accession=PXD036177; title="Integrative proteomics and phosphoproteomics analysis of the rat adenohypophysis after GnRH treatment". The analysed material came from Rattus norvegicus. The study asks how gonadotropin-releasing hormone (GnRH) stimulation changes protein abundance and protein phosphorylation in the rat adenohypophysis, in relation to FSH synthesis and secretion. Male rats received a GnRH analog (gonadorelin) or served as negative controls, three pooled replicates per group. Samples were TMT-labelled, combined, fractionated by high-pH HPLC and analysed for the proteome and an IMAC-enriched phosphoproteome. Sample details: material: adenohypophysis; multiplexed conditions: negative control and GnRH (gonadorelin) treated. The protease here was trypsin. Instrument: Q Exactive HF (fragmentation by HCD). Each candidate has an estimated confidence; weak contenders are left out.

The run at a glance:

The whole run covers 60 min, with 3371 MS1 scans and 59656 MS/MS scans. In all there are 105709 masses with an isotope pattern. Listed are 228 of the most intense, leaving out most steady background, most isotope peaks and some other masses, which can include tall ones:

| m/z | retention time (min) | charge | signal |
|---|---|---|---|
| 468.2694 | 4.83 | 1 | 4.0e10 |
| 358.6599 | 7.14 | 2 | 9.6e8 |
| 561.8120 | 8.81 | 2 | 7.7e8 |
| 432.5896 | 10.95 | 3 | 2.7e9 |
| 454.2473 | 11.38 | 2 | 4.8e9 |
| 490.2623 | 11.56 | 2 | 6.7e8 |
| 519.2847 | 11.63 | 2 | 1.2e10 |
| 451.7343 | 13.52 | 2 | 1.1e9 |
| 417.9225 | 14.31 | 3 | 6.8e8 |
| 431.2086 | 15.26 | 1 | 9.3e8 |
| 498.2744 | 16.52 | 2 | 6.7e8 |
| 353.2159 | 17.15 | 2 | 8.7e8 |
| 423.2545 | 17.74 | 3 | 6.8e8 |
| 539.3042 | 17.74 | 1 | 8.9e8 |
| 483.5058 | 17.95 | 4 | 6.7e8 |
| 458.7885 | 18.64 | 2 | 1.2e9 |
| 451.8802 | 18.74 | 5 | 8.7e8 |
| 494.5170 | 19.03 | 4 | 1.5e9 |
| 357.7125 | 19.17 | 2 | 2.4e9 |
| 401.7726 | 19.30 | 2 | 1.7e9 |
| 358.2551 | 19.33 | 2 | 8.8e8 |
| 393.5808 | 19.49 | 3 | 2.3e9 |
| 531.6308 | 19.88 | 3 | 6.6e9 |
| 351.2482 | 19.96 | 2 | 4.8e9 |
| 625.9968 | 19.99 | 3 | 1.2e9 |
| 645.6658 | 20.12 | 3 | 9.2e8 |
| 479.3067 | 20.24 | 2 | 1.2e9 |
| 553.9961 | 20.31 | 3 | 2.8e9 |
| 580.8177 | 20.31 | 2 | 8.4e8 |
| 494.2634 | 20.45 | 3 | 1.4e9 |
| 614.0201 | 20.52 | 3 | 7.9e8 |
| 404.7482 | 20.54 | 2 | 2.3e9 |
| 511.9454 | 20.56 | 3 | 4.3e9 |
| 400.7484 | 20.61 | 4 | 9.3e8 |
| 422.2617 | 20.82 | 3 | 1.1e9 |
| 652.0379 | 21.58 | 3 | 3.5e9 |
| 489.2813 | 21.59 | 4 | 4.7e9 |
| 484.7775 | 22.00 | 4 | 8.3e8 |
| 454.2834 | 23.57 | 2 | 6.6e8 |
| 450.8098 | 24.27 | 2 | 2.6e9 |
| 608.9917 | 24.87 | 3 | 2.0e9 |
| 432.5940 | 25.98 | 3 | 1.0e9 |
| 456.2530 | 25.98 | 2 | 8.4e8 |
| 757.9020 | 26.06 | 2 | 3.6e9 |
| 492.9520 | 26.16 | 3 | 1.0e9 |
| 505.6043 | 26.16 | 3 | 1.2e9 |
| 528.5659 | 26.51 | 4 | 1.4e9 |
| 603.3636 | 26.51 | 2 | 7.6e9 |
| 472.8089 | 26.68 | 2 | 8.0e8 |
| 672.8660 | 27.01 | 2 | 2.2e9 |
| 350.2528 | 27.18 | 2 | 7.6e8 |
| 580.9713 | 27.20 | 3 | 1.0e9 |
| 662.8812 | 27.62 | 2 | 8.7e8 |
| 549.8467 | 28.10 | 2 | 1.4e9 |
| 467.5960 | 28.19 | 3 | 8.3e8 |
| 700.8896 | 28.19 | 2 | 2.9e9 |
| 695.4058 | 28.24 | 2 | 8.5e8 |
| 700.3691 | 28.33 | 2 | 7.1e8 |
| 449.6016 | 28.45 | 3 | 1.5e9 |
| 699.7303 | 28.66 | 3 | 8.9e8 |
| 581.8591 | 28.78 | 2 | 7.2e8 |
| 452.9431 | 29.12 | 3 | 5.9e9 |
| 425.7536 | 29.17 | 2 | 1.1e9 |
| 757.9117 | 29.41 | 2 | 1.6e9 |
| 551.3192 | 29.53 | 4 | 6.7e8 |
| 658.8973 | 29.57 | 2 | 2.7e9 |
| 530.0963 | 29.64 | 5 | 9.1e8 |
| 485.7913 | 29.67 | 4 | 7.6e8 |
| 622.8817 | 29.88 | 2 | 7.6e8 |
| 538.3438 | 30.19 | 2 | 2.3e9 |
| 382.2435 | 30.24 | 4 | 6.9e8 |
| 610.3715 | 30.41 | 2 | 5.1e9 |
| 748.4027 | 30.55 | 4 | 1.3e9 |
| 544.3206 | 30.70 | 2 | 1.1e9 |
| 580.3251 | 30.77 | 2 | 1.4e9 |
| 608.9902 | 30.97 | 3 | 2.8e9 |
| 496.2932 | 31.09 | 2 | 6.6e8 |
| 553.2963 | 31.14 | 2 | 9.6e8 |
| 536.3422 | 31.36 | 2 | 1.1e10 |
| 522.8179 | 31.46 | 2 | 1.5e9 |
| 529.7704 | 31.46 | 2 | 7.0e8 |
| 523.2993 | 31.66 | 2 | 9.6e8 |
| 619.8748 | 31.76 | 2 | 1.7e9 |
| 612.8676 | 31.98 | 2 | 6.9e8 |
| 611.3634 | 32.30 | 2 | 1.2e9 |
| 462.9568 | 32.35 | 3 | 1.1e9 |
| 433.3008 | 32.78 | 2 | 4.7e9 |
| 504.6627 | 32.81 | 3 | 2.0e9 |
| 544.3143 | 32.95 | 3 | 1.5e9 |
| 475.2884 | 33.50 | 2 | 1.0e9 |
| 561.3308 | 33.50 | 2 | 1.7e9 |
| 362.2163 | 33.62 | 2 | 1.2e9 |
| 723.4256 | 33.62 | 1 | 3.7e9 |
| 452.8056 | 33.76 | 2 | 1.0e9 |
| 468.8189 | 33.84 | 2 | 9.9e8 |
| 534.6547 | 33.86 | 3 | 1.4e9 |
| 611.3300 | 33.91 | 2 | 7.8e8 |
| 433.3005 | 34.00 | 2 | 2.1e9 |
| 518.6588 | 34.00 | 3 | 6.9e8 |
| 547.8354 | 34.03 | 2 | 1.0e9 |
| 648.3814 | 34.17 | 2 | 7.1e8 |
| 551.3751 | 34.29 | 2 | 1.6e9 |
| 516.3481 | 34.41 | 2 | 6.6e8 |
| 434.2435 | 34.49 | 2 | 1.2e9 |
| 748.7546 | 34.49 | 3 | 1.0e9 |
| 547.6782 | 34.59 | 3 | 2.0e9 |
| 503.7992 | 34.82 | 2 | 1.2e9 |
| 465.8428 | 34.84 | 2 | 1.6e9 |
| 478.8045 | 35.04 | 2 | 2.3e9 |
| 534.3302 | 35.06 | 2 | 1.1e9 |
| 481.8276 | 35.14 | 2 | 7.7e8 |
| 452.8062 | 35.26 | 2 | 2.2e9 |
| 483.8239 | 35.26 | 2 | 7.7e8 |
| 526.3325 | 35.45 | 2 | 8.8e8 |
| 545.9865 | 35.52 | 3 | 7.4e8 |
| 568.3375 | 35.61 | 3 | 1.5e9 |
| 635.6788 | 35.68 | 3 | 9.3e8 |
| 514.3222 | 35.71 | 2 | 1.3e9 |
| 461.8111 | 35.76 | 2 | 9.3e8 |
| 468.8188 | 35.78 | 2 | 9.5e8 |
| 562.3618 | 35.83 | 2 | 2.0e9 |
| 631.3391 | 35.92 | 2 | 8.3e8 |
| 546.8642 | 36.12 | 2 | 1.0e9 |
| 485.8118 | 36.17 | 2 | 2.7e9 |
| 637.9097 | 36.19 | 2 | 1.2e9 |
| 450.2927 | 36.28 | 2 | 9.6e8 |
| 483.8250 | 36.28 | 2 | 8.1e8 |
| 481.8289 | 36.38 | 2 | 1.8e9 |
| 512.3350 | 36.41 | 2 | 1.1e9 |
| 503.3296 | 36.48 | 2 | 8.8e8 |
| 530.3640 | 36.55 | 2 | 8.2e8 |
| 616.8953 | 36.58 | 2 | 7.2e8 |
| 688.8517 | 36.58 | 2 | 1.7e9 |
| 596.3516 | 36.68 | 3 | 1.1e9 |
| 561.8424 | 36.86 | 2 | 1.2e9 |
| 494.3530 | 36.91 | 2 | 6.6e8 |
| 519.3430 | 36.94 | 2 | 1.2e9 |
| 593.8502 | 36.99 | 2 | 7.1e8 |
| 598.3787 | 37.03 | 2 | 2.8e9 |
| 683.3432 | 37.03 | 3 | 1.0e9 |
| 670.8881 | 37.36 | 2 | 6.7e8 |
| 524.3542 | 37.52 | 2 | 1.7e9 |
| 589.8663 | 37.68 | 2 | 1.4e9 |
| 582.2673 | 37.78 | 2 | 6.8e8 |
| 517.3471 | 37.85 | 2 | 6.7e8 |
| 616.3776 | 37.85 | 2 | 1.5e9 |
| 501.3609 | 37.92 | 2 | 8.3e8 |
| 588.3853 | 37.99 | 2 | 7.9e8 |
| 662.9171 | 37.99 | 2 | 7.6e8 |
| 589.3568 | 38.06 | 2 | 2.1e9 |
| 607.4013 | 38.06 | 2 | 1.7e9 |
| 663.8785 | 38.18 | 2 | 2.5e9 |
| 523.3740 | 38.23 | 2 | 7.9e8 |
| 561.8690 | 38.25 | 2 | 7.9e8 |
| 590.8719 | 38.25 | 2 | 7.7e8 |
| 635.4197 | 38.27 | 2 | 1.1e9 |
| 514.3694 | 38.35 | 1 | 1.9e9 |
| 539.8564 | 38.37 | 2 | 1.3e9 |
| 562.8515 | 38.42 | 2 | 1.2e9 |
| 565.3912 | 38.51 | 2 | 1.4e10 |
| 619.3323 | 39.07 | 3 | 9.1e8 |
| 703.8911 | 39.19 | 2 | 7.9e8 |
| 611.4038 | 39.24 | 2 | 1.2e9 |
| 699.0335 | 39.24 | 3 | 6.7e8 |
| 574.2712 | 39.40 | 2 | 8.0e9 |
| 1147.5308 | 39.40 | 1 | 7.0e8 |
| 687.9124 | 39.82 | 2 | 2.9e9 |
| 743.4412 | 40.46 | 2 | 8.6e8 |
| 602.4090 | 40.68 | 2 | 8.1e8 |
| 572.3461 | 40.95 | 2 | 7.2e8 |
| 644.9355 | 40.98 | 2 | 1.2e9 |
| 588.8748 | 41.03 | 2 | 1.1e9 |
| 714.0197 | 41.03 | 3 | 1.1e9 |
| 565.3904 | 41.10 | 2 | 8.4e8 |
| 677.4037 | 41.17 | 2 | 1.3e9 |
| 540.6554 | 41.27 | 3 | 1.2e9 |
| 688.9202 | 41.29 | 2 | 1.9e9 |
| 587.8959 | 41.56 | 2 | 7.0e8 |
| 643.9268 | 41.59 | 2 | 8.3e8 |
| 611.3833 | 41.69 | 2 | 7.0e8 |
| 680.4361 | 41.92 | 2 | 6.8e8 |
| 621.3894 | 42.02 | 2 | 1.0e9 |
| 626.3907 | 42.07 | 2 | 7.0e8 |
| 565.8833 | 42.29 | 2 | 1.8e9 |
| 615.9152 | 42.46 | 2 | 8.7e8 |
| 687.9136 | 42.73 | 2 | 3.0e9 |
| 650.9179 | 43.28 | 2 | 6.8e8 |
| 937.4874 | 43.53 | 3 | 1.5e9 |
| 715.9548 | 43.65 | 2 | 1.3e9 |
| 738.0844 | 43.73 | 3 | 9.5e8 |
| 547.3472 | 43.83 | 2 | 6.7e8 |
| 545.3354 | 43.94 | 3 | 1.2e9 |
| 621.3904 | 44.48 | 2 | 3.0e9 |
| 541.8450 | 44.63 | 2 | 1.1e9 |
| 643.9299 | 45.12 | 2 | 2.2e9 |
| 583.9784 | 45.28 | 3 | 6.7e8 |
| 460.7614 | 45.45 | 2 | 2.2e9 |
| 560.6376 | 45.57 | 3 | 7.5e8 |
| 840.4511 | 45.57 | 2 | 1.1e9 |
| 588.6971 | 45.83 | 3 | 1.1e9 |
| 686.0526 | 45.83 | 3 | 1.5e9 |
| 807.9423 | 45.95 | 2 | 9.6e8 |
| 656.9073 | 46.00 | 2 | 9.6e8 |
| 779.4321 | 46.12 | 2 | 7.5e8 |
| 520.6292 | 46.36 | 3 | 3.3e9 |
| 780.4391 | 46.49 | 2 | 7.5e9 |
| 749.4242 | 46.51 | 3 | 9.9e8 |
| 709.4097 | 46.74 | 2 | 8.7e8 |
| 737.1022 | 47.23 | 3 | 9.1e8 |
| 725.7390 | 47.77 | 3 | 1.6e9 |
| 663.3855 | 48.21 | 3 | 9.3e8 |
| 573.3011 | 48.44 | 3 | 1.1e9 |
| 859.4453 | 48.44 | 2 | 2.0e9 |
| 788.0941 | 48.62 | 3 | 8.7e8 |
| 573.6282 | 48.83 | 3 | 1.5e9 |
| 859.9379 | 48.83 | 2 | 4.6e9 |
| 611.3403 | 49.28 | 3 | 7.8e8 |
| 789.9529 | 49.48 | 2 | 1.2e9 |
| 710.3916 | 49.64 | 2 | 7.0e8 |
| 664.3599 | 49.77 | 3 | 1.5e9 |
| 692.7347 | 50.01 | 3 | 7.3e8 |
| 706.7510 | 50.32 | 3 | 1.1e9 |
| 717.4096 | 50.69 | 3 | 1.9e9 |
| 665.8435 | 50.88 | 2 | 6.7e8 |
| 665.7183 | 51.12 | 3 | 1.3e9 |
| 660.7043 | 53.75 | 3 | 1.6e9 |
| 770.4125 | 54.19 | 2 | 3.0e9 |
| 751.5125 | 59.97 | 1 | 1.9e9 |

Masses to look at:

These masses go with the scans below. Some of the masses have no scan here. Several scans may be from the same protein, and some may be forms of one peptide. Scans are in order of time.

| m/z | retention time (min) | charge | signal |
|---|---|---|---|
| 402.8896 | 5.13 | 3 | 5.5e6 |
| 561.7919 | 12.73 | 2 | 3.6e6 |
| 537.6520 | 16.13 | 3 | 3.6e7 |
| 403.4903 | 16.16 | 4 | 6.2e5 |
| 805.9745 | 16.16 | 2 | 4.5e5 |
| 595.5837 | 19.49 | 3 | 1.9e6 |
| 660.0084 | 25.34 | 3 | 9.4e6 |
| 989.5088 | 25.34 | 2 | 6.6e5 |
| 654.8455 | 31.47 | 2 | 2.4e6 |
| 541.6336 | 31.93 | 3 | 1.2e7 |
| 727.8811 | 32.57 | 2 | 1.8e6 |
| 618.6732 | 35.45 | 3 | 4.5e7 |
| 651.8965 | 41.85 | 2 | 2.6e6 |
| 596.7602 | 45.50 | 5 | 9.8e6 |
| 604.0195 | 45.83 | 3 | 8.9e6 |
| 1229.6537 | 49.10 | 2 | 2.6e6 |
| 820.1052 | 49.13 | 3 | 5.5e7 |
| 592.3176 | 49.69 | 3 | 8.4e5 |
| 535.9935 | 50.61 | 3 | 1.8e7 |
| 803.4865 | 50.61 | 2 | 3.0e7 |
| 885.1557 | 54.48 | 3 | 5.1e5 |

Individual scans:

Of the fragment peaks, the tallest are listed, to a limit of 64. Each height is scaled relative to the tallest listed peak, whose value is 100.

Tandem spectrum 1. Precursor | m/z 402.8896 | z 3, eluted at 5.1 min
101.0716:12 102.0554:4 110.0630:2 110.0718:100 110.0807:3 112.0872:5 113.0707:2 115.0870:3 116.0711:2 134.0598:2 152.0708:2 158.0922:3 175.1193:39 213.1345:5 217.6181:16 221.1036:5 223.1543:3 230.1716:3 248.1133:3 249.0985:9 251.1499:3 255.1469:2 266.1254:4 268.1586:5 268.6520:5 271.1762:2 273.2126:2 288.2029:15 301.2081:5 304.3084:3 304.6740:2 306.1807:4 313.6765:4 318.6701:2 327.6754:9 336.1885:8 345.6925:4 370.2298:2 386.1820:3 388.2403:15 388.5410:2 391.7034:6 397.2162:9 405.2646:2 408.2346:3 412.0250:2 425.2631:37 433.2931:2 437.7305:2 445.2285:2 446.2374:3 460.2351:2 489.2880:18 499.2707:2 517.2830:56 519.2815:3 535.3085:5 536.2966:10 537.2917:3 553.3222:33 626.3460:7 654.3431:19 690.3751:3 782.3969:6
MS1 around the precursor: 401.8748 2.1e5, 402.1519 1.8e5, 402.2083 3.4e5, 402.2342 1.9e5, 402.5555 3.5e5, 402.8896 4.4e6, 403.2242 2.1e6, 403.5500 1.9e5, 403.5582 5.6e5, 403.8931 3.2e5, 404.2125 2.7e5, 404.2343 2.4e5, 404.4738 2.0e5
Matched peaks:
m/z 175.1193: y(1) +R
m/z 288.2029: y(2) +I
m/z 425.2631: y(3) +H
m/z 213.1345: y(3)^2
m/z 553.3222: y(4) +Q
m/z 690.3751: y(5) +H
m/z 345.6925: y(5)^2
m/z 301.2081: b(1) +(tmt)-A
m/z 388.2403: b(2) +S
m/z 517.2830: b(3) +E
m/z 654.3431: b(4) +H
m/z 327.6754: b(4)^2
m/z 782.3969: b(5) +Q
m/z 391.7034: b(5)^2
m/z 460.2351: b(6)^2 +H
m/z 158.0922: y(1)-NH3
m/z 271.1762: y(2)-NH3
m/z 408.2346: y(3)-NH3
m/z 535.3085: y(4)-H2O
m/z 536.2966: y(4)-NH3
m/z 268.6520: y(4)-NH3^2
m/z 370.2298: b(2)-H2O
m/z 499.2707: b(3)-H2O
m/z 318.6701: b(4)-H2O^2
m/z 273.2126: a(1)
m/z 489.2880: a(3)
m/z 626.3460: a(4)
m/z 397.2162: precursor-NH3^3
m/z 223.1543: internal HI-CO
m/z 251.1499: internal HI
m/z 266.1254: internal HQ
m/z 101.0716: imm(Q)
m/z 102.0554: imm(E)
m/z 110.0718: imm(H)
m/z 112.0872: imm(R-NH3)
m/z 230.1716: whole tag
Leading candidate: (tmt)-ASEHQHIR
Certainty: high
From: Galactose-1-phosphate uridylyltransferase (Galt, P43424)

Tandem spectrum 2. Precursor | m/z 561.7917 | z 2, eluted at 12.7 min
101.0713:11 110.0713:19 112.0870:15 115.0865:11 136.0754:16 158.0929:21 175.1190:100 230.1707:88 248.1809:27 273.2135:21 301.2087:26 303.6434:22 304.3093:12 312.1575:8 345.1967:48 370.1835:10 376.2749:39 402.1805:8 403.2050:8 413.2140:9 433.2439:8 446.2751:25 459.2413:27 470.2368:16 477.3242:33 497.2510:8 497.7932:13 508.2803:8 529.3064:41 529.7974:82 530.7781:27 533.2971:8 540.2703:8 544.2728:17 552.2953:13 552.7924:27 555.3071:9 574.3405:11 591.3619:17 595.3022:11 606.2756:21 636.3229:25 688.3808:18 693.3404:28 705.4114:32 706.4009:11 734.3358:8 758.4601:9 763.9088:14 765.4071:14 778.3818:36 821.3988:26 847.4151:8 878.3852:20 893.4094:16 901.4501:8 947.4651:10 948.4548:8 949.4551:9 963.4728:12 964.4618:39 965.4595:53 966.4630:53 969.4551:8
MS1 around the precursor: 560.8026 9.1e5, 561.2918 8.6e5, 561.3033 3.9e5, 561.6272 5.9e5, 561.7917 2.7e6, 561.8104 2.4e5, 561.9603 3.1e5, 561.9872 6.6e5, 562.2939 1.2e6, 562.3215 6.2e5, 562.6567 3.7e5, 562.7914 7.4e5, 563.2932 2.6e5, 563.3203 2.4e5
Matched peaks:
m/z 175.1190: y(1) +R
m/z 778.3818: y(7)
m/z 345.1967: b(1) +(tmt)-D
m/z 636.3229: b(3) +YQ
m/z 693.3404: b(4) +G
m/z 847.4151: b(6) +PG
m/z 948.4548: b(7) +T
m/z 158.0929: y(1)-NH3
m/z 413.2140: y(4)-NH3
m/z 470.2368: y(5)-NH3
m/z 101.0713: imm(Q)
m/z 112.0870: imm(R-NH3)
m/z 136.0754: imm(Y)
m/z 230.1707: whole tag
m/z 949.4551: b(7) iso1
Leading candidate: (tmt)-DYQGPGTR
Certainty: high
From: dual-specificity kinase (Dyrk1b, A0A8I5ZP97)

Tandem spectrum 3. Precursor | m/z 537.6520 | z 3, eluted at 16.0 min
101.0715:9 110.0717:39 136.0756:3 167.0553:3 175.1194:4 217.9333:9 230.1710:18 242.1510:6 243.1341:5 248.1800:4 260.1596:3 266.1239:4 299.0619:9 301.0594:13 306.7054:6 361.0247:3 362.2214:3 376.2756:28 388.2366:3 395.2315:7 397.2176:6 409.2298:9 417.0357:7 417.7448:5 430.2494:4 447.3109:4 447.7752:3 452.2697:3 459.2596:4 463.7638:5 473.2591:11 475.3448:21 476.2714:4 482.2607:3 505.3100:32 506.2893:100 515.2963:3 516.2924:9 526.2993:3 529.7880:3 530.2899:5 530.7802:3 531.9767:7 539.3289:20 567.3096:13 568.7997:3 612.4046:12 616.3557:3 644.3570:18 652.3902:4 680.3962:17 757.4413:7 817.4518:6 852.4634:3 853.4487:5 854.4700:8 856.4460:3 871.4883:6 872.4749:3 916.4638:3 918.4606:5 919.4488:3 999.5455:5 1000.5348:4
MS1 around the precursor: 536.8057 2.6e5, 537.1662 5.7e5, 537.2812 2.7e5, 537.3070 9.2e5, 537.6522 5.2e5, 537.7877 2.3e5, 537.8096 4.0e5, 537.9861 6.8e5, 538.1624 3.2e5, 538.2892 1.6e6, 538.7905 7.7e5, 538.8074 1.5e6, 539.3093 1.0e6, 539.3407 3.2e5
Matched peaks:
m/z 376.2756: y(1) +K(tmt)
m/z 475.3448: y(2) +V
m/z 612.4046: y(3) +H
m/z 306.7054: y(3)^2
m/z 388.2366: b(2) +(tmt)-AS
m/z 516.2924: b(3) +Q
m/z 644.3570: b(4) +Q
m/z 757.4413: b(5) +I
m/z 871.4883: b(6) +N
m/z 999.5455: b(7) +Q
m/z 568.7997: b(8)^2 +H
m/z 362.2214: y(4)-NH3^2
m/z 531.9767: precursor-NH3^3
m/z 101.0715: imm(Q)
m/z 110.0717: imm(H)
m/z 230.1710: whole tag
Leading candidate: (tmt)-ASQQINQHVK(tmt)
Certainty: high
From: Corticosteroid-binding globulin (Serpina6, P31211)

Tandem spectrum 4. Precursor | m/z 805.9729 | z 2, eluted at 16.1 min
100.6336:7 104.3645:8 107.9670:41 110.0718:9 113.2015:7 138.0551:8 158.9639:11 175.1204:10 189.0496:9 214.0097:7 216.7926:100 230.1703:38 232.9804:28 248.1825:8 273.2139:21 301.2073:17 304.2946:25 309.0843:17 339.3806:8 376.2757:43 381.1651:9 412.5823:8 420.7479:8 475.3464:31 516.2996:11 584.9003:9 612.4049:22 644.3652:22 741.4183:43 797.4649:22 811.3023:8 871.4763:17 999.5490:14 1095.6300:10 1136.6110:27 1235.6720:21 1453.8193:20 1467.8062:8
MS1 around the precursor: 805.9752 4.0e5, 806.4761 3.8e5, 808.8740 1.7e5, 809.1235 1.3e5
Same neutral mass as scan 3, at another charge and at about the same time. Shared peaks include scan 3's b(3), b(4), b(6), b(7), y(1), y(2) and y(3).
Matched peaks:
m/z 376.2757: y(1) +K(tmt)
m/z 475.3464: y(2) +V
m/z 612.4049: y(3) +H
m/z 1095.6300: y(7)
m/z 301.2073: b(1) +(tmt)-A
m/z 516.2996: b(3) +SQ
m/z 644.3652: b(4) +Q
m/z 871.4763: b(6) +IN
m/z 999.5490: b(7) +Q
m/z 1136.6110: b(8) +H
m/z 1235.6720: b(9) +V
m/z 273.2139: a(1)
m/z 797.4649: precursor-NH3^2
m/z 110.0718: imm(H)
m/z 230.1703: whole tag
Leading candidate: (tmt)-ASQQINQHVK(tmt)
Certainty: high
From: Corticosteroid-binding globulin (Serpina6, P31211)

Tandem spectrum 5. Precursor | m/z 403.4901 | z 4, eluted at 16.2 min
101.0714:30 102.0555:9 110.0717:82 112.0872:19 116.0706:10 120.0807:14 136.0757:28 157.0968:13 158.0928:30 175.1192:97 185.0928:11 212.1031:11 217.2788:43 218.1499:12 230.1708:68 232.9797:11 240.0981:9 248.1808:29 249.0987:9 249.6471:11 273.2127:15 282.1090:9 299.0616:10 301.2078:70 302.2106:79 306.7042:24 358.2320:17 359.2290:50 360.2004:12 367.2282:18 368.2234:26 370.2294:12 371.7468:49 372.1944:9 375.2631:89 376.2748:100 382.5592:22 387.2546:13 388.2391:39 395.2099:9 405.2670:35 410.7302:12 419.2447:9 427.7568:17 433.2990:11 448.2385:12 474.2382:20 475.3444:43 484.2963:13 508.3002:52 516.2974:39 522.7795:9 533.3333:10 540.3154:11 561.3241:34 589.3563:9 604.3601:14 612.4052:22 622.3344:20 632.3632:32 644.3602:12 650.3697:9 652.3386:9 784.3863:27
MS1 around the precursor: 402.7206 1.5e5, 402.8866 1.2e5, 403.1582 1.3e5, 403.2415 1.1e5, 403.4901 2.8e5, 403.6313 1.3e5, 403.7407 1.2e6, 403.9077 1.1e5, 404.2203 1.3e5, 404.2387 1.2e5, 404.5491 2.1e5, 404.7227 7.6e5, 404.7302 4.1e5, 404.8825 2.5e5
Same neutral mass as scan 4, in a different charge state and at about the same time. Shared peaks include that scan's b(1), b(3), b(4), y(1), y(2) and y(3).
Matched peaks:
m/z 376.2748: y(1) +K(tmt)
m/z 475.3444: y(2) +V
m/z 612.4052: y(3) +H
m/z 306.7042: y(3)^2
m/z 427.7568: y(5)^2 +NQ
m/z 484.2963: y(6)^2 +I
m/z 301.2078: b(1) +(tmt)-A
m/z 388.2391: b(2) +S
m/z 516.2974: b(3) +Q
m/z 644.3602: b(4) +Q
m/z 419.2447: y(5)-NH3^2
m/z 370.2294: b(2)-H2O
m/z 273.2127: a(1)
m/z 101.0714: imm(Q)
m/z 110.0717: imm(H)
m/z 230.1708: whole tag
Leading candidate: (tmt)-ASQQINQHVK(tmt)
Certainty: high
From: Corticosteroid-binding globulin (Serpina6, P31211)

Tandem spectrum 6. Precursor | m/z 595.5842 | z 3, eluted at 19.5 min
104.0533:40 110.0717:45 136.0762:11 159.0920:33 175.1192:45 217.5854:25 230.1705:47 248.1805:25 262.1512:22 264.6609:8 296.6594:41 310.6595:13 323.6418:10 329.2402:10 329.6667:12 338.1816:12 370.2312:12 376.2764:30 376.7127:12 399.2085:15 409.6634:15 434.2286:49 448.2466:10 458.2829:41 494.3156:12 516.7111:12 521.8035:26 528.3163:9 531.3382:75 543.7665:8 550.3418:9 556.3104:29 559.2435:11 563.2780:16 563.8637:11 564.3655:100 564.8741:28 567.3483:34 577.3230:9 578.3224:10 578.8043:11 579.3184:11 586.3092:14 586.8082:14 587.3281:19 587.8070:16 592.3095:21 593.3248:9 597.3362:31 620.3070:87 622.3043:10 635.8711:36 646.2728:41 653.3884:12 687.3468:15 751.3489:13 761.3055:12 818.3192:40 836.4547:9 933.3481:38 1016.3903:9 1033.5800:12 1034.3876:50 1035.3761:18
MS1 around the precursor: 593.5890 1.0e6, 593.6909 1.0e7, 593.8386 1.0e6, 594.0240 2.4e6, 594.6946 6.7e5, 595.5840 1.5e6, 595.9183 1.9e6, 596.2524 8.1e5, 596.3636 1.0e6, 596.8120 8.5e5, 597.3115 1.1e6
Matched peaks:
m/z 175.1192: y(1) +R
m/z 262.1512: y(2) +S
m/z 399.2085: y(3) +H
m/z 559.2435: y(4) +C(cam)
m/z 646.2728: y(5) +S
m/z 323.6418: y(5)^2
m/z 761.3055: y(6) +D
m/z 818.3192: y(7) +G
m/z 409.6634: y(7)^2
m/z 933.3481: y(8) +D
m/z 1034.3876: y(9) +T
m/z 434.2286: b(2) +(tmt)-GM(ox)
m/z 620.3070: b(3) +W
m/z 751.3489: b(4) +M
m/z 1016.3903: y(9)-H2O
m/z 370.2312: b(2)-CH4SO
m/z 556.3104: b(3)-CH4SO
m/z 687.3468: b(4)-CH4SO
m/z 592.3095: a(3)
m/z 104.0533: imm(M)
m/z 110.0717: imm(H)
m/z 159.0920: imm(W)
m/z 230.1705: whole tag
Leading candidate: (tmt)-GM(ox)WMTDGDSC(cam)HSR
Certainty: high
From: BAI1-associated protein 3 (Baiap3, A0ABK0LCH6)

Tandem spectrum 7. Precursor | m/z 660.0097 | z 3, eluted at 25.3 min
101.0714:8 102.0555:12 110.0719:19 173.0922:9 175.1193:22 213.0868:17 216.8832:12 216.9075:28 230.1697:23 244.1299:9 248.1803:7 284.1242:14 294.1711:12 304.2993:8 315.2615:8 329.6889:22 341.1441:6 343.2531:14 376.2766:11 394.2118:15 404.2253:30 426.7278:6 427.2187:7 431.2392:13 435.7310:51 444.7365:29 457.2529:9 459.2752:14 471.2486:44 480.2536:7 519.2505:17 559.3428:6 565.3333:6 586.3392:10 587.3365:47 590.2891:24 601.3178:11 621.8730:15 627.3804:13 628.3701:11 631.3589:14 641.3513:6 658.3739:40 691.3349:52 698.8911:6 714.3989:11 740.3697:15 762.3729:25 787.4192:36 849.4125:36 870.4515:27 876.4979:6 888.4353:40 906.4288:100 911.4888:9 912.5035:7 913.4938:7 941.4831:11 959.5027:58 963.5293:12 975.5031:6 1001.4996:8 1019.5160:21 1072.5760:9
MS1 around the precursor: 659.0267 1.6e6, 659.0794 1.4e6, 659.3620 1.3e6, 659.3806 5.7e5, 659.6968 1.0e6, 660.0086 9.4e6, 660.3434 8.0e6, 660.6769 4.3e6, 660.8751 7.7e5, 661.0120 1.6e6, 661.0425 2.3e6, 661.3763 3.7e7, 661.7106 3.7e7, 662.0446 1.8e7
Matched peaks:
m/z 175.1193: y(1) +R
m/z 404.2253: y(3) +TQ
m/z 519.2505: y(4) +D
m/z 590.2891: y(5) +A
m/z 691.3349: y(6) +T
m/z 762.3729: y(7) +A
m/z 849.4125: y(8) +S
m/z 906.4288: y(9) +G
m/z 1019.5160: y(10) +L
m/z 459.2752: b(2) +(tmt)-TQ
m/z 587.3365: b(3) +Q
m/z 658.3739: b(4) +A
m/z 787.4192: b(5) +E
m/z 959.5027: b(7) +TA
m/z 1072.5760: b(8) +L
m/z 1001.4996: y(10)-H2O
m/z 641.3513: b(4)-NH3
m/z 870.4515: b(6)-H2O
m/z 941.4831: b(7)-H2O
m/z 559.3428: a(3)
m/z 173.0922: internal TA
m/z 244.1299: internal ATA
m/z 101.0714: imm(Q)
m/z 102.0555: imm(E)
m/z 230.1697: whole tag
Leading candidate: (tmt)-TQQAETALGSATADTQR
Certainty: high
From: Laminin subunit gamma 2 (Lamc2, F1LRH4)

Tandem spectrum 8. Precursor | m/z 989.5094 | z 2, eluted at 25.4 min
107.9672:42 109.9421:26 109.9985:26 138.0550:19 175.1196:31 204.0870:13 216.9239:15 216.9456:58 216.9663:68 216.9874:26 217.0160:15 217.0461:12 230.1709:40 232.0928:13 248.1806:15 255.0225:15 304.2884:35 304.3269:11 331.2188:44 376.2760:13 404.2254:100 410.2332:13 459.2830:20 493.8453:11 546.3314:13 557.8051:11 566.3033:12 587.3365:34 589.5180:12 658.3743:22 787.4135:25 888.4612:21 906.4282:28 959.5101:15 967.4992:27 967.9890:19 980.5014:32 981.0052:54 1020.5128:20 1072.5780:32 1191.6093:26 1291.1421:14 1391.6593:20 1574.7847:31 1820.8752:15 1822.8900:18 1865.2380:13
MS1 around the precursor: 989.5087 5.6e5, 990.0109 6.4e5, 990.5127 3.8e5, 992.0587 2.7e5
The same neutral mass as scan 7, in a different charge state and at about the same time. Shared peaks include that scan's b(3), b(4), b(5), b(7), b(8), y(1), y(3) and y(9).
Matched peaks:
m/z 175.1196: y(1) +R
m/z 404.2254: y(3) +TQ
m/z 906.4282: y(9)
m/z 1191.6093: y(12) +TAL
m/z 1391.6593: y(14) +AE
m/z 331.2188: b(1) +(tmt)-T
m/z 459.2830: b(2) +Q
m/z 587.3365: b(3) +Q
m/z 658.3743: b(4) +A
m/z 787.4135: b(5) +E
m/z 888.4612: b(6) +T
m/z 959.5101: b(7) +A
m/z 1072.5780: b(8) +L
m/z 1574.7847: b(14)
m/z 980.5014: precursor-H2O^2
m/z 981.0052: precursor-NH3^2
m/z 230.1709: whole tag
Leading candidate: (tmt)-TQQAETALGSATADTQR
Certainty: high
From: Laminin subunit gamma 2 (Lamc2, F1LRH4)

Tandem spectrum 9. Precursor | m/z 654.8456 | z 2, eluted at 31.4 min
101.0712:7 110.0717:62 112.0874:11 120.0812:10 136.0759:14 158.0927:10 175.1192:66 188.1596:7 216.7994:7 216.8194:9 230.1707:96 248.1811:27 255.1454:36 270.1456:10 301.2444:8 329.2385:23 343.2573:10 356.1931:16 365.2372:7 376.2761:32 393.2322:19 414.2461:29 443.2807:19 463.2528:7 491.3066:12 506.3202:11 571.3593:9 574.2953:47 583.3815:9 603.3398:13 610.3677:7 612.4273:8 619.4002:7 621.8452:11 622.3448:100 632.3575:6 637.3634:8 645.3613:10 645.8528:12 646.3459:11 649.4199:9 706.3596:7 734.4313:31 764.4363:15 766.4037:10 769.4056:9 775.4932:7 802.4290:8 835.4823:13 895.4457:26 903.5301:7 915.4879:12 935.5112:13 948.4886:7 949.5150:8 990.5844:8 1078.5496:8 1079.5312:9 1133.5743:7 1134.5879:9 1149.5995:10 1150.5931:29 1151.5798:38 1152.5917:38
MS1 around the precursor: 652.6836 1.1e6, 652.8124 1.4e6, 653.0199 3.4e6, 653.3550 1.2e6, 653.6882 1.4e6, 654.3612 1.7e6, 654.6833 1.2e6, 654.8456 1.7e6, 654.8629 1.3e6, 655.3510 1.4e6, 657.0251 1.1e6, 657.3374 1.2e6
Matched peaks:
m/z 175.1192: y(1) +R
m/z 414.2461: y(4) +PAA
m/z 706.3596: y(6) +YE
m/z 948.4886: y(8) +LE
m/z 603.3398: b(3) +(tmt)-MLE
m/z 766.4037: b(4) +Y
m/z 895.4457: b(5) +E
m/z 1134.5879: b(8) +PAA
m/z 158.0927: y(1)-NH3
m/z 112.0874: imm(R-NH3)
m/z 136.0759: imm(Y)
m/z 230.1707: whole tag
Leading candidate: (tmt)-MLEYEPAAR
Certainty: high
From: dual-specificity kinase (Dyrk1b, A0A8I5ZP97)
Likely also present: (tmt)-YLLDSNPTR/2 at m/z 654.36, with b(2) 506.3202, y(5) 574.2953, b(3) 619.4002, b(4) 734.4313, y(8) 915.4879, b(6) 935.5112

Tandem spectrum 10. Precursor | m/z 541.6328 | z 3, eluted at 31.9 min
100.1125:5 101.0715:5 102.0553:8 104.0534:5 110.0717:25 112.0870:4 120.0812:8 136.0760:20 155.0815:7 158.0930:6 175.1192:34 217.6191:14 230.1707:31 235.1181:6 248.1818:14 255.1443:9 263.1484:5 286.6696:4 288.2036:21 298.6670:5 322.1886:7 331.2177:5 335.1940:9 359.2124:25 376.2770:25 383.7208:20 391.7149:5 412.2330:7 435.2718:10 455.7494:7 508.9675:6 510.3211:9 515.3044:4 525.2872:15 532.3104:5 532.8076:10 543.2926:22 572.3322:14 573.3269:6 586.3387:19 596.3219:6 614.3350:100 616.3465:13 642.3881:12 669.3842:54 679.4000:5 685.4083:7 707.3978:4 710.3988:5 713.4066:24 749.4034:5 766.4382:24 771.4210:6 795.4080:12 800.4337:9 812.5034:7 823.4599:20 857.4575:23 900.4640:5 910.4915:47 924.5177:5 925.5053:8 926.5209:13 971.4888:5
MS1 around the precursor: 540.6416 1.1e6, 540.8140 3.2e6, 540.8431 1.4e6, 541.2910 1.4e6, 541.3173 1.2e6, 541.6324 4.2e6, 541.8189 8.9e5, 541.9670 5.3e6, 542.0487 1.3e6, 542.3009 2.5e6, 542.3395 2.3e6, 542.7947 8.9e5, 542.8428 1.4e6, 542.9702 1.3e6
Matched peaks:
m/z 175.1192: y(1) +R
m/z 322.1886: y(2) +F
m/z 435.2718: y(3) +L
m/z 572.3322: y(4) +H
m/z 286.6696: y(4)^2
m/z 669.3842: y(5) +P
m/z 335.1940: y(5)^2
m/z 766.4382: y(6) +P
m/z 383.7208: y(6)^2
m/z 823.4599: y(7) +G
m/z 412.2330: y(7)^2
m/z 910.4915: y(8) +S
m/z 455.7494: y(8)^2
m/z 359.2124: b(1) +(tmt)-E
m/z 543.2926: b(3) +PS
m/z 614.3350: b(4) +A
m/z 713.4066: b(5) +V
m/z 800.4337: b(6) +S
m/z 857.4575: b(7) +G
m/z 158.0930: y(1)-NH3
m/z 749.4034: y(6)-NH3
m/z 525.2872: b(3)-H2O
m/z 596.3219: b(4)-H2O
m/z 331.2177: a(1)
m/z 515.3044: a(3)
m/z 586.3387: a(4)
m/z 685.4083: a(5)
m/z 155.0815: internal GP
m/z 235.1181: internal PH
m/z 102.0553: imm(E)
m/z 110.0717: imm(H)
m/z 112.0870: imm(R-NH3)
m/z 120.0812: imm(F)
m/z 230.1707: whole tag
Leading candidate: (tmt)-EPSAVSGPPHLFR
Certainty: high
From: BAI1-associated protein 3 (Baiap3, A0ABK0LCH6)

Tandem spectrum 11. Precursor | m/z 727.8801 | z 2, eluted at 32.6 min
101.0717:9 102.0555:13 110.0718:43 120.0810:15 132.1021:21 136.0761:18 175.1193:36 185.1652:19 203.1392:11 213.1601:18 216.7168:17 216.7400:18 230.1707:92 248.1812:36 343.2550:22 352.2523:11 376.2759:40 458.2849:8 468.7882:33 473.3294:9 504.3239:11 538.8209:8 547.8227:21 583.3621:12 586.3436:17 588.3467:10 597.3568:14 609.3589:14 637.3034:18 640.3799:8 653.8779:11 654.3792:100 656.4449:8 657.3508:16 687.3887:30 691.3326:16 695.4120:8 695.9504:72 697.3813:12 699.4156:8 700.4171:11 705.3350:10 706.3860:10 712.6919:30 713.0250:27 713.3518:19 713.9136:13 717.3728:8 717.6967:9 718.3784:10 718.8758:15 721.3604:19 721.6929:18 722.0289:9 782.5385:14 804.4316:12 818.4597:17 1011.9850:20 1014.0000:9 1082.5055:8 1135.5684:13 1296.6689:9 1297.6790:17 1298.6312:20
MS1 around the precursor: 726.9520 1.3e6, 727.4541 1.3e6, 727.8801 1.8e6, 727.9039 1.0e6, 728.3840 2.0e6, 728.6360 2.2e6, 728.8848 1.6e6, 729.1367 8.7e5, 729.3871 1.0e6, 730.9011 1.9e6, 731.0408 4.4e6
Matched peaks:
m/z 175.1193: y(1) +R
m/z 818.4597: y(8)
m/z 637.3034: b(3) +(tmt)-YED
m/z 1082.5055: b(8)
m/z 718.8758: precursor-H2O^2
m/z 102.0555: imm(E)
m/z 136.0761: imm(Y)
m/z 230.1707: whole tag
Leading candidate: (tmt)-YEDGMTVGVVR
Certainty: fairly high
From: Fibulin-1 (Fbln1, D3ZQ25)

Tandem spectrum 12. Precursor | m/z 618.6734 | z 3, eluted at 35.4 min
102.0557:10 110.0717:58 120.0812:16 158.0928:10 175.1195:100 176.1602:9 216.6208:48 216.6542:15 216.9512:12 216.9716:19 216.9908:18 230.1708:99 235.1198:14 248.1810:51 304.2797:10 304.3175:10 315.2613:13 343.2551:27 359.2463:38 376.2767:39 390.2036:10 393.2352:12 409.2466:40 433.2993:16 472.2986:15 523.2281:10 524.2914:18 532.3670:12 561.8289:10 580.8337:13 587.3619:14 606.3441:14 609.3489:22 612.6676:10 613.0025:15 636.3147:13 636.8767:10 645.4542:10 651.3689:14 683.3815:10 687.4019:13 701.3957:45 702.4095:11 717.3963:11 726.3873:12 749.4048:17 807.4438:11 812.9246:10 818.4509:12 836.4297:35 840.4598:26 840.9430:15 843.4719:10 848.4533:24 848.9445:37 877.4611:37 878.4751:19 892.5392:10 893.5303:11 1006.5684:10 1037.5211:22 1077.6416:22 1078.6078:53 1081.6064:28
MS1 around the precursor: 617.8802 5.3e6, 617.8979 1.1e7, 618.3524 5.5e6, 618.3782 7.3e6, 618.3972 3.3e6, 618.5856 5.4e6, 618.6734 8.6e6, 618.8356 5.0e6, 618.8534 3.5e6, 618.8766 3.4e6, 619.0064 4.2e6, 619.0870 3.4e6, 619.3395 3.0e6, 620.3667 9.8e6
Matched peaks:
m/z 175.1195: y(1) +R
m/z 807.4438: y(7)
m/z 1037.5211: y(9) +TE
m/z 409.2466: b(3)^2 +(tmt)-DK(tmt)D
m/z 524.2914: b(5)^2 +TE
m/z 580.8337: b(6)^2 +I
m/z 609.3489: b(7)^2 +G
m/z 726.3873: b(9)^2 +FS
m/z 840.4598: b(11)^2 +LD
m/z 158.0928: y(1)-NH3
m/z 717.3963: b(9)-H2O^2
m/z 612.6676: precursor-H2O^3
m/z 613.0025: precursor-NH3^3
m/z 102.0557: imm(E)
m/z 120.0812: imm(F)
m/z 230.1708: whole tag
Leading candidate: (tmt)-DK(tmt)DTEIGFSLDR
Certainty: high
From: Protein GPR107 (Gpr107, D3ZWZ9)

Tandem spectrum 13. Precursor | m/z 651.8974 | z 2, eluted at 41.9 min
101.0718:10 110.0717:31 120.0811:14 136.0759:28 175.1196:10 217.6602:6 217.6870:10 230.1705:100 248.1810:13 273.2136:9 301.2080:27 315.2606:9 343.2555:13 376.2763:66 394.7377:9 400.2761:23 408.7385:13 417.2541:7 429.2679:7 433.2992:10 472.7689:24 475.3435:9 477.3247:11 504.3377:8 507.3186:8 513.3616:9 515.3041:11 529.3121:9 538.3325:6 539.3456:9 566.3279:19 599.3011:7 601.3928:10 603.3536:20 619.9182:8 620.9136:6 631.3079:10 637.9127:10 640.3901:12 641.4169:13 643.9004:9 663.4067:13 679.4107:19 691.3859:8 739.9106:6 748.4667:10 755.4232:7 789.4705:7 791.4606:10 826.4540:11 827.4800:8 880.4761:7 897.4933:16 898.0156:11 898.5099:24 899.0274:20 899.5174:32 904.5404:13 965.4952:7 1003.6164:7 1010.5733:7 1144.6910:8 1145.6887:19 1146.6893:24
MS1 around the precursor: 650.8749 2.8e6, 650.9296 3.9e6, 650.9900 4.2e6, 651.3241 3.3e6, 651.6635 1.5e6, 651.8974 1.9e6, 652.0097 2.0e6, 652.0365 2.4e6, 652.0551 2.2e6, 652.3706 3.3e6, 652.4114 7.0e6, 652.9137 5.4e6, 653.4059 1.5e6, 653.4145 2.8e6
Matched peaks: none
Leading candidate: unassigned
Seems to contain ions of: (tmt)-AVLQWTK(tmt)/2 at m/z 652.41, with y(1) 376.2763, b(2) 400.2761, y(2) 477.3247, b(3) 513.3616, b(4) 641.4169, y(3) 663.4067, y(4) 791.4606, y(5) 904.5404, y(6) 1003.6164

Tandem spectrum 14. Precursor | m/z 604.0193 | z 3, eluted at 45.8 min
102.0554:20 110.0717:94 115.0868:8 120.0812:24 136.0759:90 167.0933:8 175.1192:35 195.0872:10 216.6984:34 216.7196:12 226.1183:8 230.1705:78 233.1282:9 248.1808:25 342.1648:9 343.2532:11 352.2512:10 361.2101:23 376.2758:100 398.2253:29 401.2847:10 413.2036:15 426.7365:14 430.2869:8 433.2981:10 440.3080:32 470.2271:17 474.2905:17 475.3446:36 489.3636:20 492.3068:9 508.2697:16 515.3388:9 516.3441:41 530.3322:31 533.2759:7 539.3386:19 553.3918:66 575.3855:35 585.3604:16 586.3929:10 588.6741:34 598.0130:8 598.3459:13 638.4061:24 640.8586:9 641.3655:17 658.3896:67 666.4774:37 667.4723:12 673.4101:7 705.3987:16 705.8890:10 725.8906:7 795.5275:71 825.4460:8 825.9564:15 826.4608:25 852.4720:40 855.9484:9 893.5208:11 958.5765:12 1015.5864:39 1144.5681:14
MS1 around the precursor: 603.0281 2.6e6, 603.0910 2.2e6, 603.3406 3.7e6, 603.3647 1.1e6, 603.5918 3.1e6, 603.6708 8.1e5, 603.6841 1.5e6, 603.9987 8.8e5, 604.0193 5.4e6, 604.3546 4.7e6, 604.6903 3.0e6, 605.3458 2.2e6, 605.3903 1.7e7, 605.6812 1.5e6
Matched peaks:
m/z 175.1192: y(1) +R
m/z 401.2847: y(3) +LL
m/z 530.3322: y(4) +E
m/z 658.3896: y(5) +Q
m/z 398.2253: y(6)^2 +H
m/z 852.4720: y(7) +G
m/z 426.7365: y(7)^2
m/z 508.2697: y(8)^2 +Y
m/z 1144.5681: y(9) +E
m/z 440.3080: b(2) +(tmt)-PL
m/z 553.3918: b(3) +L
m/z 666.4774: b(4) +L
m/z 795.5275: b(5) +E
m/z 958.5765: b(6) +Y
m/z 1015.5864: b(7) +G
m/z 640.8586: b(9)^2 +HQ
m/z 705.3987: b(10)^2 +E
m/z 641.3655: y(5)-NH3
m/z 598.0130: precursor-H2O^3
m/z 598.3459: precursor-NH3^3
m/z 167.0933: internal GH-CO
m/z 195.0872: internal GH
m/z 102.0554: imm(E)
m/z 110.0717: imm(H)
m/z 136.0759: imm(Y)
m/z 230.1705: whole tag
Leading candidate: (tmt)-PLLLEYGHQELLR
Certainty: high
From: Galactose-1-phosphate uridylyltransferase (Galt, P43424)

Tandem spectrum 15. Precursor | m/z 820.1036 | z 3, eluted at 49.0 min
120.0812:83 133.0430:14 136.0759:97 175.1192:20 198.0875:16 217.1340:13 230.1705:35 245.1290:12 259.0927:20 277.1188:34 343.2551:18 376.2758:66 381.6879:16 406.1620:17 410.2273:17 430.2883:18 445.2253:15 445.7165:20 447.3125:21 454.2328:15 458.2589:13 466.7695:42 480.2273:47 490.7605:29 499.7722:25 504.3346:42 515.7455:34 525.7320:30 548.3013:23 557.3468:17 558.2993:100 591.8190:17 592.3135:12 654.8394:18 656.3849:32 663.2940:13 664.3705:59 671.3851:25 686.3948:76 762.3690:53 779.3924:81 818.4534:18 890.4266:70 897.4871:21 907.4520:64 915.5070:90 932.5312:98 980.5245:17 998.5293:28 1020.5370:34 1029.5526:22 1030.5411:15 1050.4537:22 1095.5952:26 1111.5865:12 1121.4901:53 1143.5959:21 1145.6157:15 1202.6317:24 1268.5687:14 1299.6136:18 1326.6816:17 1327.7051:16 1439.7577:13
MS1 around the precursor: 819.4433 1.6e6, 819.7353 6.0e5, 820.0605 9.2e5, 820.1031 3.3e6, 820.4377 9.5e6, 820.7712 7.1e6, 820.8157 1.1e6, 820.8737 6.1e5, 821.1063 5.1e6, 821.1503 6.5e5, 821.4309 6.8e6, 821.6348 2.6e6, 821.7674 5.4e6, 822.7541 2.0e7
Matched peaks:
m/z 175.1192: y(1) +R
m/z 558.2993: y(5)
m/z 671.3851: y(6) +L
m/z 818.4534: y(7) +F
m/z 915.5070: y(8) +P
m/z 458.2589: y(8)^2
m/z 1029.5526: y(9) +N
m/z 1143.5959: y(10) +N
m/z 557.3468: b(3) +(tmt)-VVE
m/z 686.3948: b(4) +E
m/z 897.4871: b(6) +PN
m/z 998.5293: b(7) +T
m/z 1145.6157: b(8) +F
m/z 1202.6317: b(9) +G
m/z 245.1290: y(2)-NH3
m/z 980.5245: b(7)-H2O
m/z 120.0812: imm(F)
m/z 230.1705: whole tag
Leading candidate: (tmt)-VVEEPNTFGLNNPFLPQASR
Certainty: high
From: BAI1-associated protein 3 (Baiap3, A0ABK0LCH6)

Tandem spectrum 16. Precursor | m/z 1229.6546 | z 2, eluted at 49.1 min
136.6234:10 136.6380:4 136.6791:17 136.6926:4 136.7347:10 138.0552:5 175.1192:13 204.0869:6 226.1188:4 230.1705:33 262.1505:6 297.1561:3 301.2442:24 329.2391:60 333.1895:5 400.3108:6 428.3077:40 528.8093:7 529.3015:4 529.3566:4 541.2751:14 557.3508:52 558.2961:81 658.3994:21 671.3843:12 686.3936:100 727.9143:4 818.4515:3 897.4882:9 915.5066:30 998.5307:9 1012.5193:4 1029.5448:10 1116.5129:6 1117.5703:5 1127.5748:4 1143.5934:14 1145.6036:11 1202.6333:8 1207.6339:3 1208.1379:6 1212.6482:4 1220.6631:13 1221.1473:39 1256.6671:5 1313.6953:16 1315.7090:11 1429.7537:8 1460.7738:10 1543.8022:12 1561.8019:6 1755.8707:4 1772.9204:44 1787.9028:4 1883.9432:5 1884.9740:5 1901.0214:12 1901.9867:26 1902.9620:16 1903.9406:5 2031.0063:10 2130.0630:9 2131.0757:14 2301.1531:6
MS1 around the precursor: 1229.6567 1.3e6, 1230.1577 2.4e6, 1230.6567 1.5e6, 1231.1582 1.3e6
The same neutral mass as scan 15, in a different charge state and at about the same time. Recurring here: that scan's b(9), y(1), y(5), y(6), y(7), y(8), y(9) and y(10).
Matched peaks:
m/z 175.1192: y(1) +R
m/z 262.1505: y(2) +S
m/z 333.1895: y(3) +A
m/z 558.2961: y(5) +PQ
m/z 671.3843: y(6) +L
m/z 818.4515: y(7) +F
m/z 915.5066: y(8) +P
m/z 1029.5448: y(9) +N
m/z 1143.5934: y(10) +N
m/z 1256.6671: y(11) +L
m/z 1313.6953: y(12) +G
m/z 1460.7738: y(13) +F
m/z 1561.8019: y(14) +T
m/z 1772.9204: y(16) +PN
m/z 2031.0063: y(18) +EE
m/z 2130.0630: y(19) +V
m/z 329.2391: b(1) +(tmt)-V
m/z 428.3077: b(2) +V
m/z 557.3508: b(3) +E
m/z 686.3936: b(4) +E
m/z 897.4882: b(6) +PN
m/z 998.5307: b(7) +T
m/z 1145.6036: b(8) +F
m/z 1202.6333: b(9) +G
m/z 1315.7090: b(10) +L
m/z 1429.7537: b(11) +N
m/z 1543.8022: b(12) +N
m/z 1787.9028: b(14) +PF
m/z 1901.0214: b(15) +L
m/z 541.2751: y(5)-NH3
m/z 1012.5193: y(9)-NH3
m/z 1755.8707: y(16)-NH3
m/z 301.2442: a(1)
m/z 400.3108: a(2)
m/z 529.3566: a(3)
m/z 658.3994: a(4)
m/z 1220.6631: precursor-H2O^2
m/z 1221.1473: precursor-NH3^2
m/z 226.1188: internal PQ
m/z 297.1561: internal PQA
m/z 230.1705: whole tag
m/z 2131.0757: y(19) iso1
Leading candidate: (tmt)-VVEEPNTFGLNNPFLPQASR
Certainty: high
From: BAI1-associated protein 3 (Baiap3, A0ABK0LCH6)

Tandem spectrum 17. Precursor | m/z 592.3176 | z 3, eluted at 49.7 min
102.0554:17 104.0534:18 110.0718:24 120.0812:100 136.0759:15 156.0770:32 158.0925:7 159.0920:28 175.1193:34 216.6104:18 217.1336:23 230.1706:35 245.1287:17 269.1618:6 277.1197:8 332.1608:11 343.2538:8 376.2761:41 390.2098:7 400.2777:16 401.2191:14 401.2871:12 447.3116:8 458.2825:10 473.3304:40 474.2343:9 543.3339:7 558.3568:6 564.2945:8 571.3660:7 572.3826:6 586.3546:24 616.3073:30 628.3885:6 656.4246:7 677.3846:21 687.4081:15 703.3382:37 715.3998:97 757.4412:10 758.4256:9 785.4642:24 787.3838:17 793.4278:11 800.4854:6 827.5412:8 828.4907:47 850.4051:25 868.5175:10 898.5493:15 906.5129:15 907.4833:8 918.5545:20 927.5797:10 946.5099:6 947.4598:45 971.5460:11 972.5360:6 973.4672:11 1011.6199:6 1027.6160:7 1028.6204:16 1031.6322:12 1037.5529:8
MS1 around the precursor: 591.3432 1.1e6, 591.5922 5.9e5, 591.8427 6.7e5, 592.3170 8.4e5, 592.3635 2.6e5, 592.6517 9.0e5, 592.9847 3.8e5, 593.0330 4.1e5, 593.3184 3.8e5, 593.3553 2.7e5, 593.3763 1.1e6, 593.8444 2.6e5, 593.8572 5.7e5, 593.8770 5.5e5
Matched peaks:
m/z 175.1193: y(1) +R
m/z 390.2098: y(3) +NT
m/z 616.3073: y(5) +PE
m/z 703.3382: y(6) +S
m/z 850.4051: y(7) +F
m/z 947.4598: y(8) +P
m/z 474.2343: y(8)^2
m/z 400.2777: b(2) +(tmt)-GI
m/z 586.3546: b(3) +W
m/z 715.3998: b(4) +E
m/z 828.4907: b(5) +L
m/z 158.0925: y(1)-NH3
m/z 558.3568: a(3)
m/z 687.4081: a(4)
m/z 800.4854: a(5)
m/z 217.1336: internal PF-CO
m/z 245.1287: internal PF
m/z 332.1608: internal PFS
m/z 102.0554: imm(E)
m/z 120.0812: imm(F)
m/z 159.0920: imm(W)
m/z 230.1706: whole tag
Leading candidate: (tmt)-GIWELPFSPENTR
Certainty: high
From: Corticosteroid-binding globulin (Serpina6, P31211)

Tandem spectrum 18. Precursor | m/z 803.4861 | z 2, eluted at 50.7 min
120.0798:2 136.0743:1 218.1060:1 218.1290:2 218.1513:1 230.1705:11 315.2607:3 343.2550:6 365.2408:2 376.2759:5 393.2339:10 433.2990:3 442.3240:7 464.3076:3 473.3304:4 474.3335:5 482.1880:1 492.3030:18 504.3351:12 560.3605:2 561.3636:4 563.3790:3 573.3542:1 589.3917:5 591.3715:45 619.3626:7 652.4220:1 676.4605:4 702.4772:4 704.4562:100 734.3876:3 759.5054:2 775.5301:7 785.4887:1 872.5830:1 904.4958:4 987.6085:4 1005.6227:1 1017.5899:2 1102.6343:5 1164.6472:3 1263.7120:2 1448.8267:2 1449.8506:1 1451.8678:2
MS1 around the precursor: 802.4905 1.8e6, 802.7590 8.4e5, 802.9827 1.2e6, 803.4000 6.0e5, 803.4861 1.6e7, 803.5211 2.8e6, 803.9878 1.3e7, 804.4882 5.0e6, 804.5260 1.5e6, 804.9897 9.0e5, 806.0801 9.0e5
Matched peaks:
m/z 376.2759: y(1) +K(tmt)
m/z 433.2990: y(2) +G
m/z 504.3351: y(3) +A
m/z 619.3626: y(4) +N(deam)
m/z 734.3876: y(5) +D
m/z 904.4958: y(7) +GL
m/z 1164.6472: y(9) +FL
m/z 1263.7120: y(10) +V
m/z 343.2550: b(1) +(tmt)-L
m/z 442.3240: b(2) +V
m/z 589.3917: b(3) +F
m/z 702.4772: b(4) +L
m/z 759.5054: b(5) +G
m/z 872.5830: b(6) +L
m/z 987.6085: b(7) +D
m/z 1102.6343: b(8) +N(deam)
m/z 315.2607: a(1)
m/z 120.0798: imm(F)
m/z 230.1705: whole tag
Leading candidate: (tmt)-LVFLGLDN(deam)AGK(tmt)
Certainty: high
From: Small COPII coat GTPase SAR1B (Sar1b, Q5HZY2)

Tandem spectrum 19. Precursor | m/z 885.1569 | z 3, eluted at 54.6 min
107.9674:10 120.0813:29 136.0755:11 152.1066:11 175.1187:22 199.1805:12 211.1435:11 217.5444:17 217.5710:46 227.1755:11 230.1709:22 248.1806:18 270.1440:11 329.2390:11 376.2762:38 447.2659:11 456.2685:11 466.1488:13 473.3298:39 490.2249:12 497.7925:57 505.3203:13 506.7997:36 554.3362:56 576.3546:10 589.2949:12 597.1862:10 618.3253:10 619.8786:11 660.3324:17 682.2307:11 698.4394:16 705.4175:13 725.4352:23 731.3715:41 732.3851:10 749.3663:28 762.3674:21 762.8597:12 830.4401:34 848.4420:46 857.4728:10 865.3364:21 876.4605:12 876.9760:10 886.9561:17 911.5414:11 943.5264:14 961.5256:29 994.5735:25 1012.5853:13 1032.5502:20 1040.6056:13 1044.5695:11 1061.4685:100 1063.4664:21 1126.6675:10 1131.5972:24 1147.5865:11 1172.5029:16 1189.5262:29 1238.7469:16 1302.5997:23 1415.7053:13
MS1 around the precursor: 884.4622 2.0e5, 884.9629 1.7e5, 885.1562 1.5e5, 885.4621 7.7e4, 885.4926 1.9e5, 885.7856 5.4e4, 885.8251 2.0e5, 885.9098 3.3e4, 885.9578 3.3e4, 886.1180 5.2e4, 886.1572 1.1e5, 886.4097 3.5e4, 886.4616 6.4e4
Matched peaks:
m/z 175.1187: y(1) +R
m/z 1061.4685: y(9)
m/z 1189.5262: y(10) +Q
m/z 1302.5997: y(11) +I
m/z 1415.7053: y(12) +L
m/z 329.2390: b(1) +(tmt)-V
m/z 725.4352: b(5)
m/z 911.5414: b(7) +SV
m/z 1012.5853: b(8) +T
m/z 1238.7469: b(10) +LL
m/z 1172.5029: y(10)-NH3
m/z 994.5735: b(8)-H2O
m/z 230.1709: whole tag
Leading candidate: (tmt)-VPLGESVTLLLIQPQC(cam)ASDLDR
Certainty: fairly high
From: Angiotensinogen (Agt, P01015)
Likely also present: (tmt)-TASEMVLADDNFSTIVAAVEEGR/3 at m/z 885.45, with y(4) 490.2249, y(5) 589.2949, b(4) 618.3253, y(6) 660.3324, y(7) 731.3715, b(5) 749.3663, y(8) 830.4401, b(6) 848.4420, y(9) 943.5264, b(7) 961.5256, y(10) 1044.5695, y(11) 1131.5972, b(9) 1147.5865

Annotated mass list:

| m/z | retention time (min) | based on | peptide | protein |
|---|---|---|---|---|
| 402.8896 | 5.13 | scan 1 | (tmt)-ASEHQHIR | Galt |
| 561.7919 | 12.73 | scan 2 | (tmt)-DYQGPGTR | Dyrk1b |
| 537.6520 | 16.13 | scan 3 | (tmt)-ASQQINQHVK(tmt) | Serpina6 |
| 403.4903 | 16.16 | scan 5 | (tmt)-ASQQINQHVK(tmt) | Serpina6 |
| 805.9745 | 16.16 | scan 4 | (tmt)-ASQQINQHVK(tmt) | Serpina6 |
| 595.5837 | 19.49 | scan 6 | (tmt)-GM(ox)WMTDGDSC(cam)HSR | Baiap3 |
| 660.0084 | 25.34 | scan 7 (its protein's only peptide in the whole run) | (tmt)-TQQAETALGSATADTQR | Lamc2 (rests on one peptide) |
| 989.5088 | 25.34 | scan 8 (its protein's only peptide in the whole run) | (tmt)-TQQAETALGSATADTQR | Lamc2 (rests on one peptide) |
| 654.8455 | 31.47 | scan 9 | (tmt)-MLEYEPAAR | Dyrk1b |
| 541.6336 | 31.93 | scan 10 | (tmt)-EPSAVSGPPHLFR | Baiap3 |
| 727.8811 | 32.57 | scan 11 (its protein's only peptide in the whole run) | (tmt)-YEDGMTVGVVR | Fbln1 (rests on one peptide) |
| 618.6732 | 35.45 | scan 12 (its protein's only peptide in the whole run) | (tmt)-DK(tmt)DTEIGFSLDR | Gpr107 (rests on one peptide) |
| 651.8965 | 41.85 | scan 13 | unlabelled | - |
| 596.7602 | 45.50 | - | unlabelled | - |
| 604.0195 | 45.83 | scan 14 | (tmt)-PLLLEYGHQELLR | Galt |
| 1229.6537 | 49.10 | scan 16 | (tmt)-VVEEPNTFGLNNPFLPQASR | Baiap3 |
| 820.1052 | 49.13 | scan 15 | (tmt)-VVEEPNTFGLNNPFLPQASR | Baiap3 |
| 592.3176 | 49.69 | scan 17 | (tmt)-GIWELPFSPENTR | Serpina6 |
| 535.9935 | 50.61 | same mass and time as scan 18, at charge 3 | (tmt)-LVFLGLDN(deam)AGK(tmt) | Sar1b |
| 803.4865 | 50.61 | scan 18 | (tmt)-LVFLGLDN(deam)AGK(tmt) | Sar1b |
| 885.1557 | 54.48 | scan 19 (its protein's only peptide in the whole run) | (tmt)-VPLGESVTLLLIQPQC(cam)ASDLDR | Agt (rests on one peptide) |

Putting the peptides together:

- Scans 1 and 14: 2 peptides of Galactose-1-phosphate uridylyltransferase (Galt, P43424). These scans cover residues 26-33 and 216-228 of its 379 residues.
- Scans 2 and 9: 2 peptides of dual-specificity kinase (Dyrk1b, A0A8I5ZP97). These scans cover residues 453-460 and 498-506 of its 716 residues.
- Scans 3, 4, 5 and 17: 2 peptides of Corticosteroid-binding globulin (Serpina6, P31211). These scans cover residues 158-167 and 197-209 of its 396 residues.
- Scans 6, 10, 15 and 16: 3 peptides of BAI1-associated protein 3 (Baiap3, A0ABK0LCH6). These scans cover residues 1128-1147, 1153-1165 and 1219-1231 of its 1405 residues.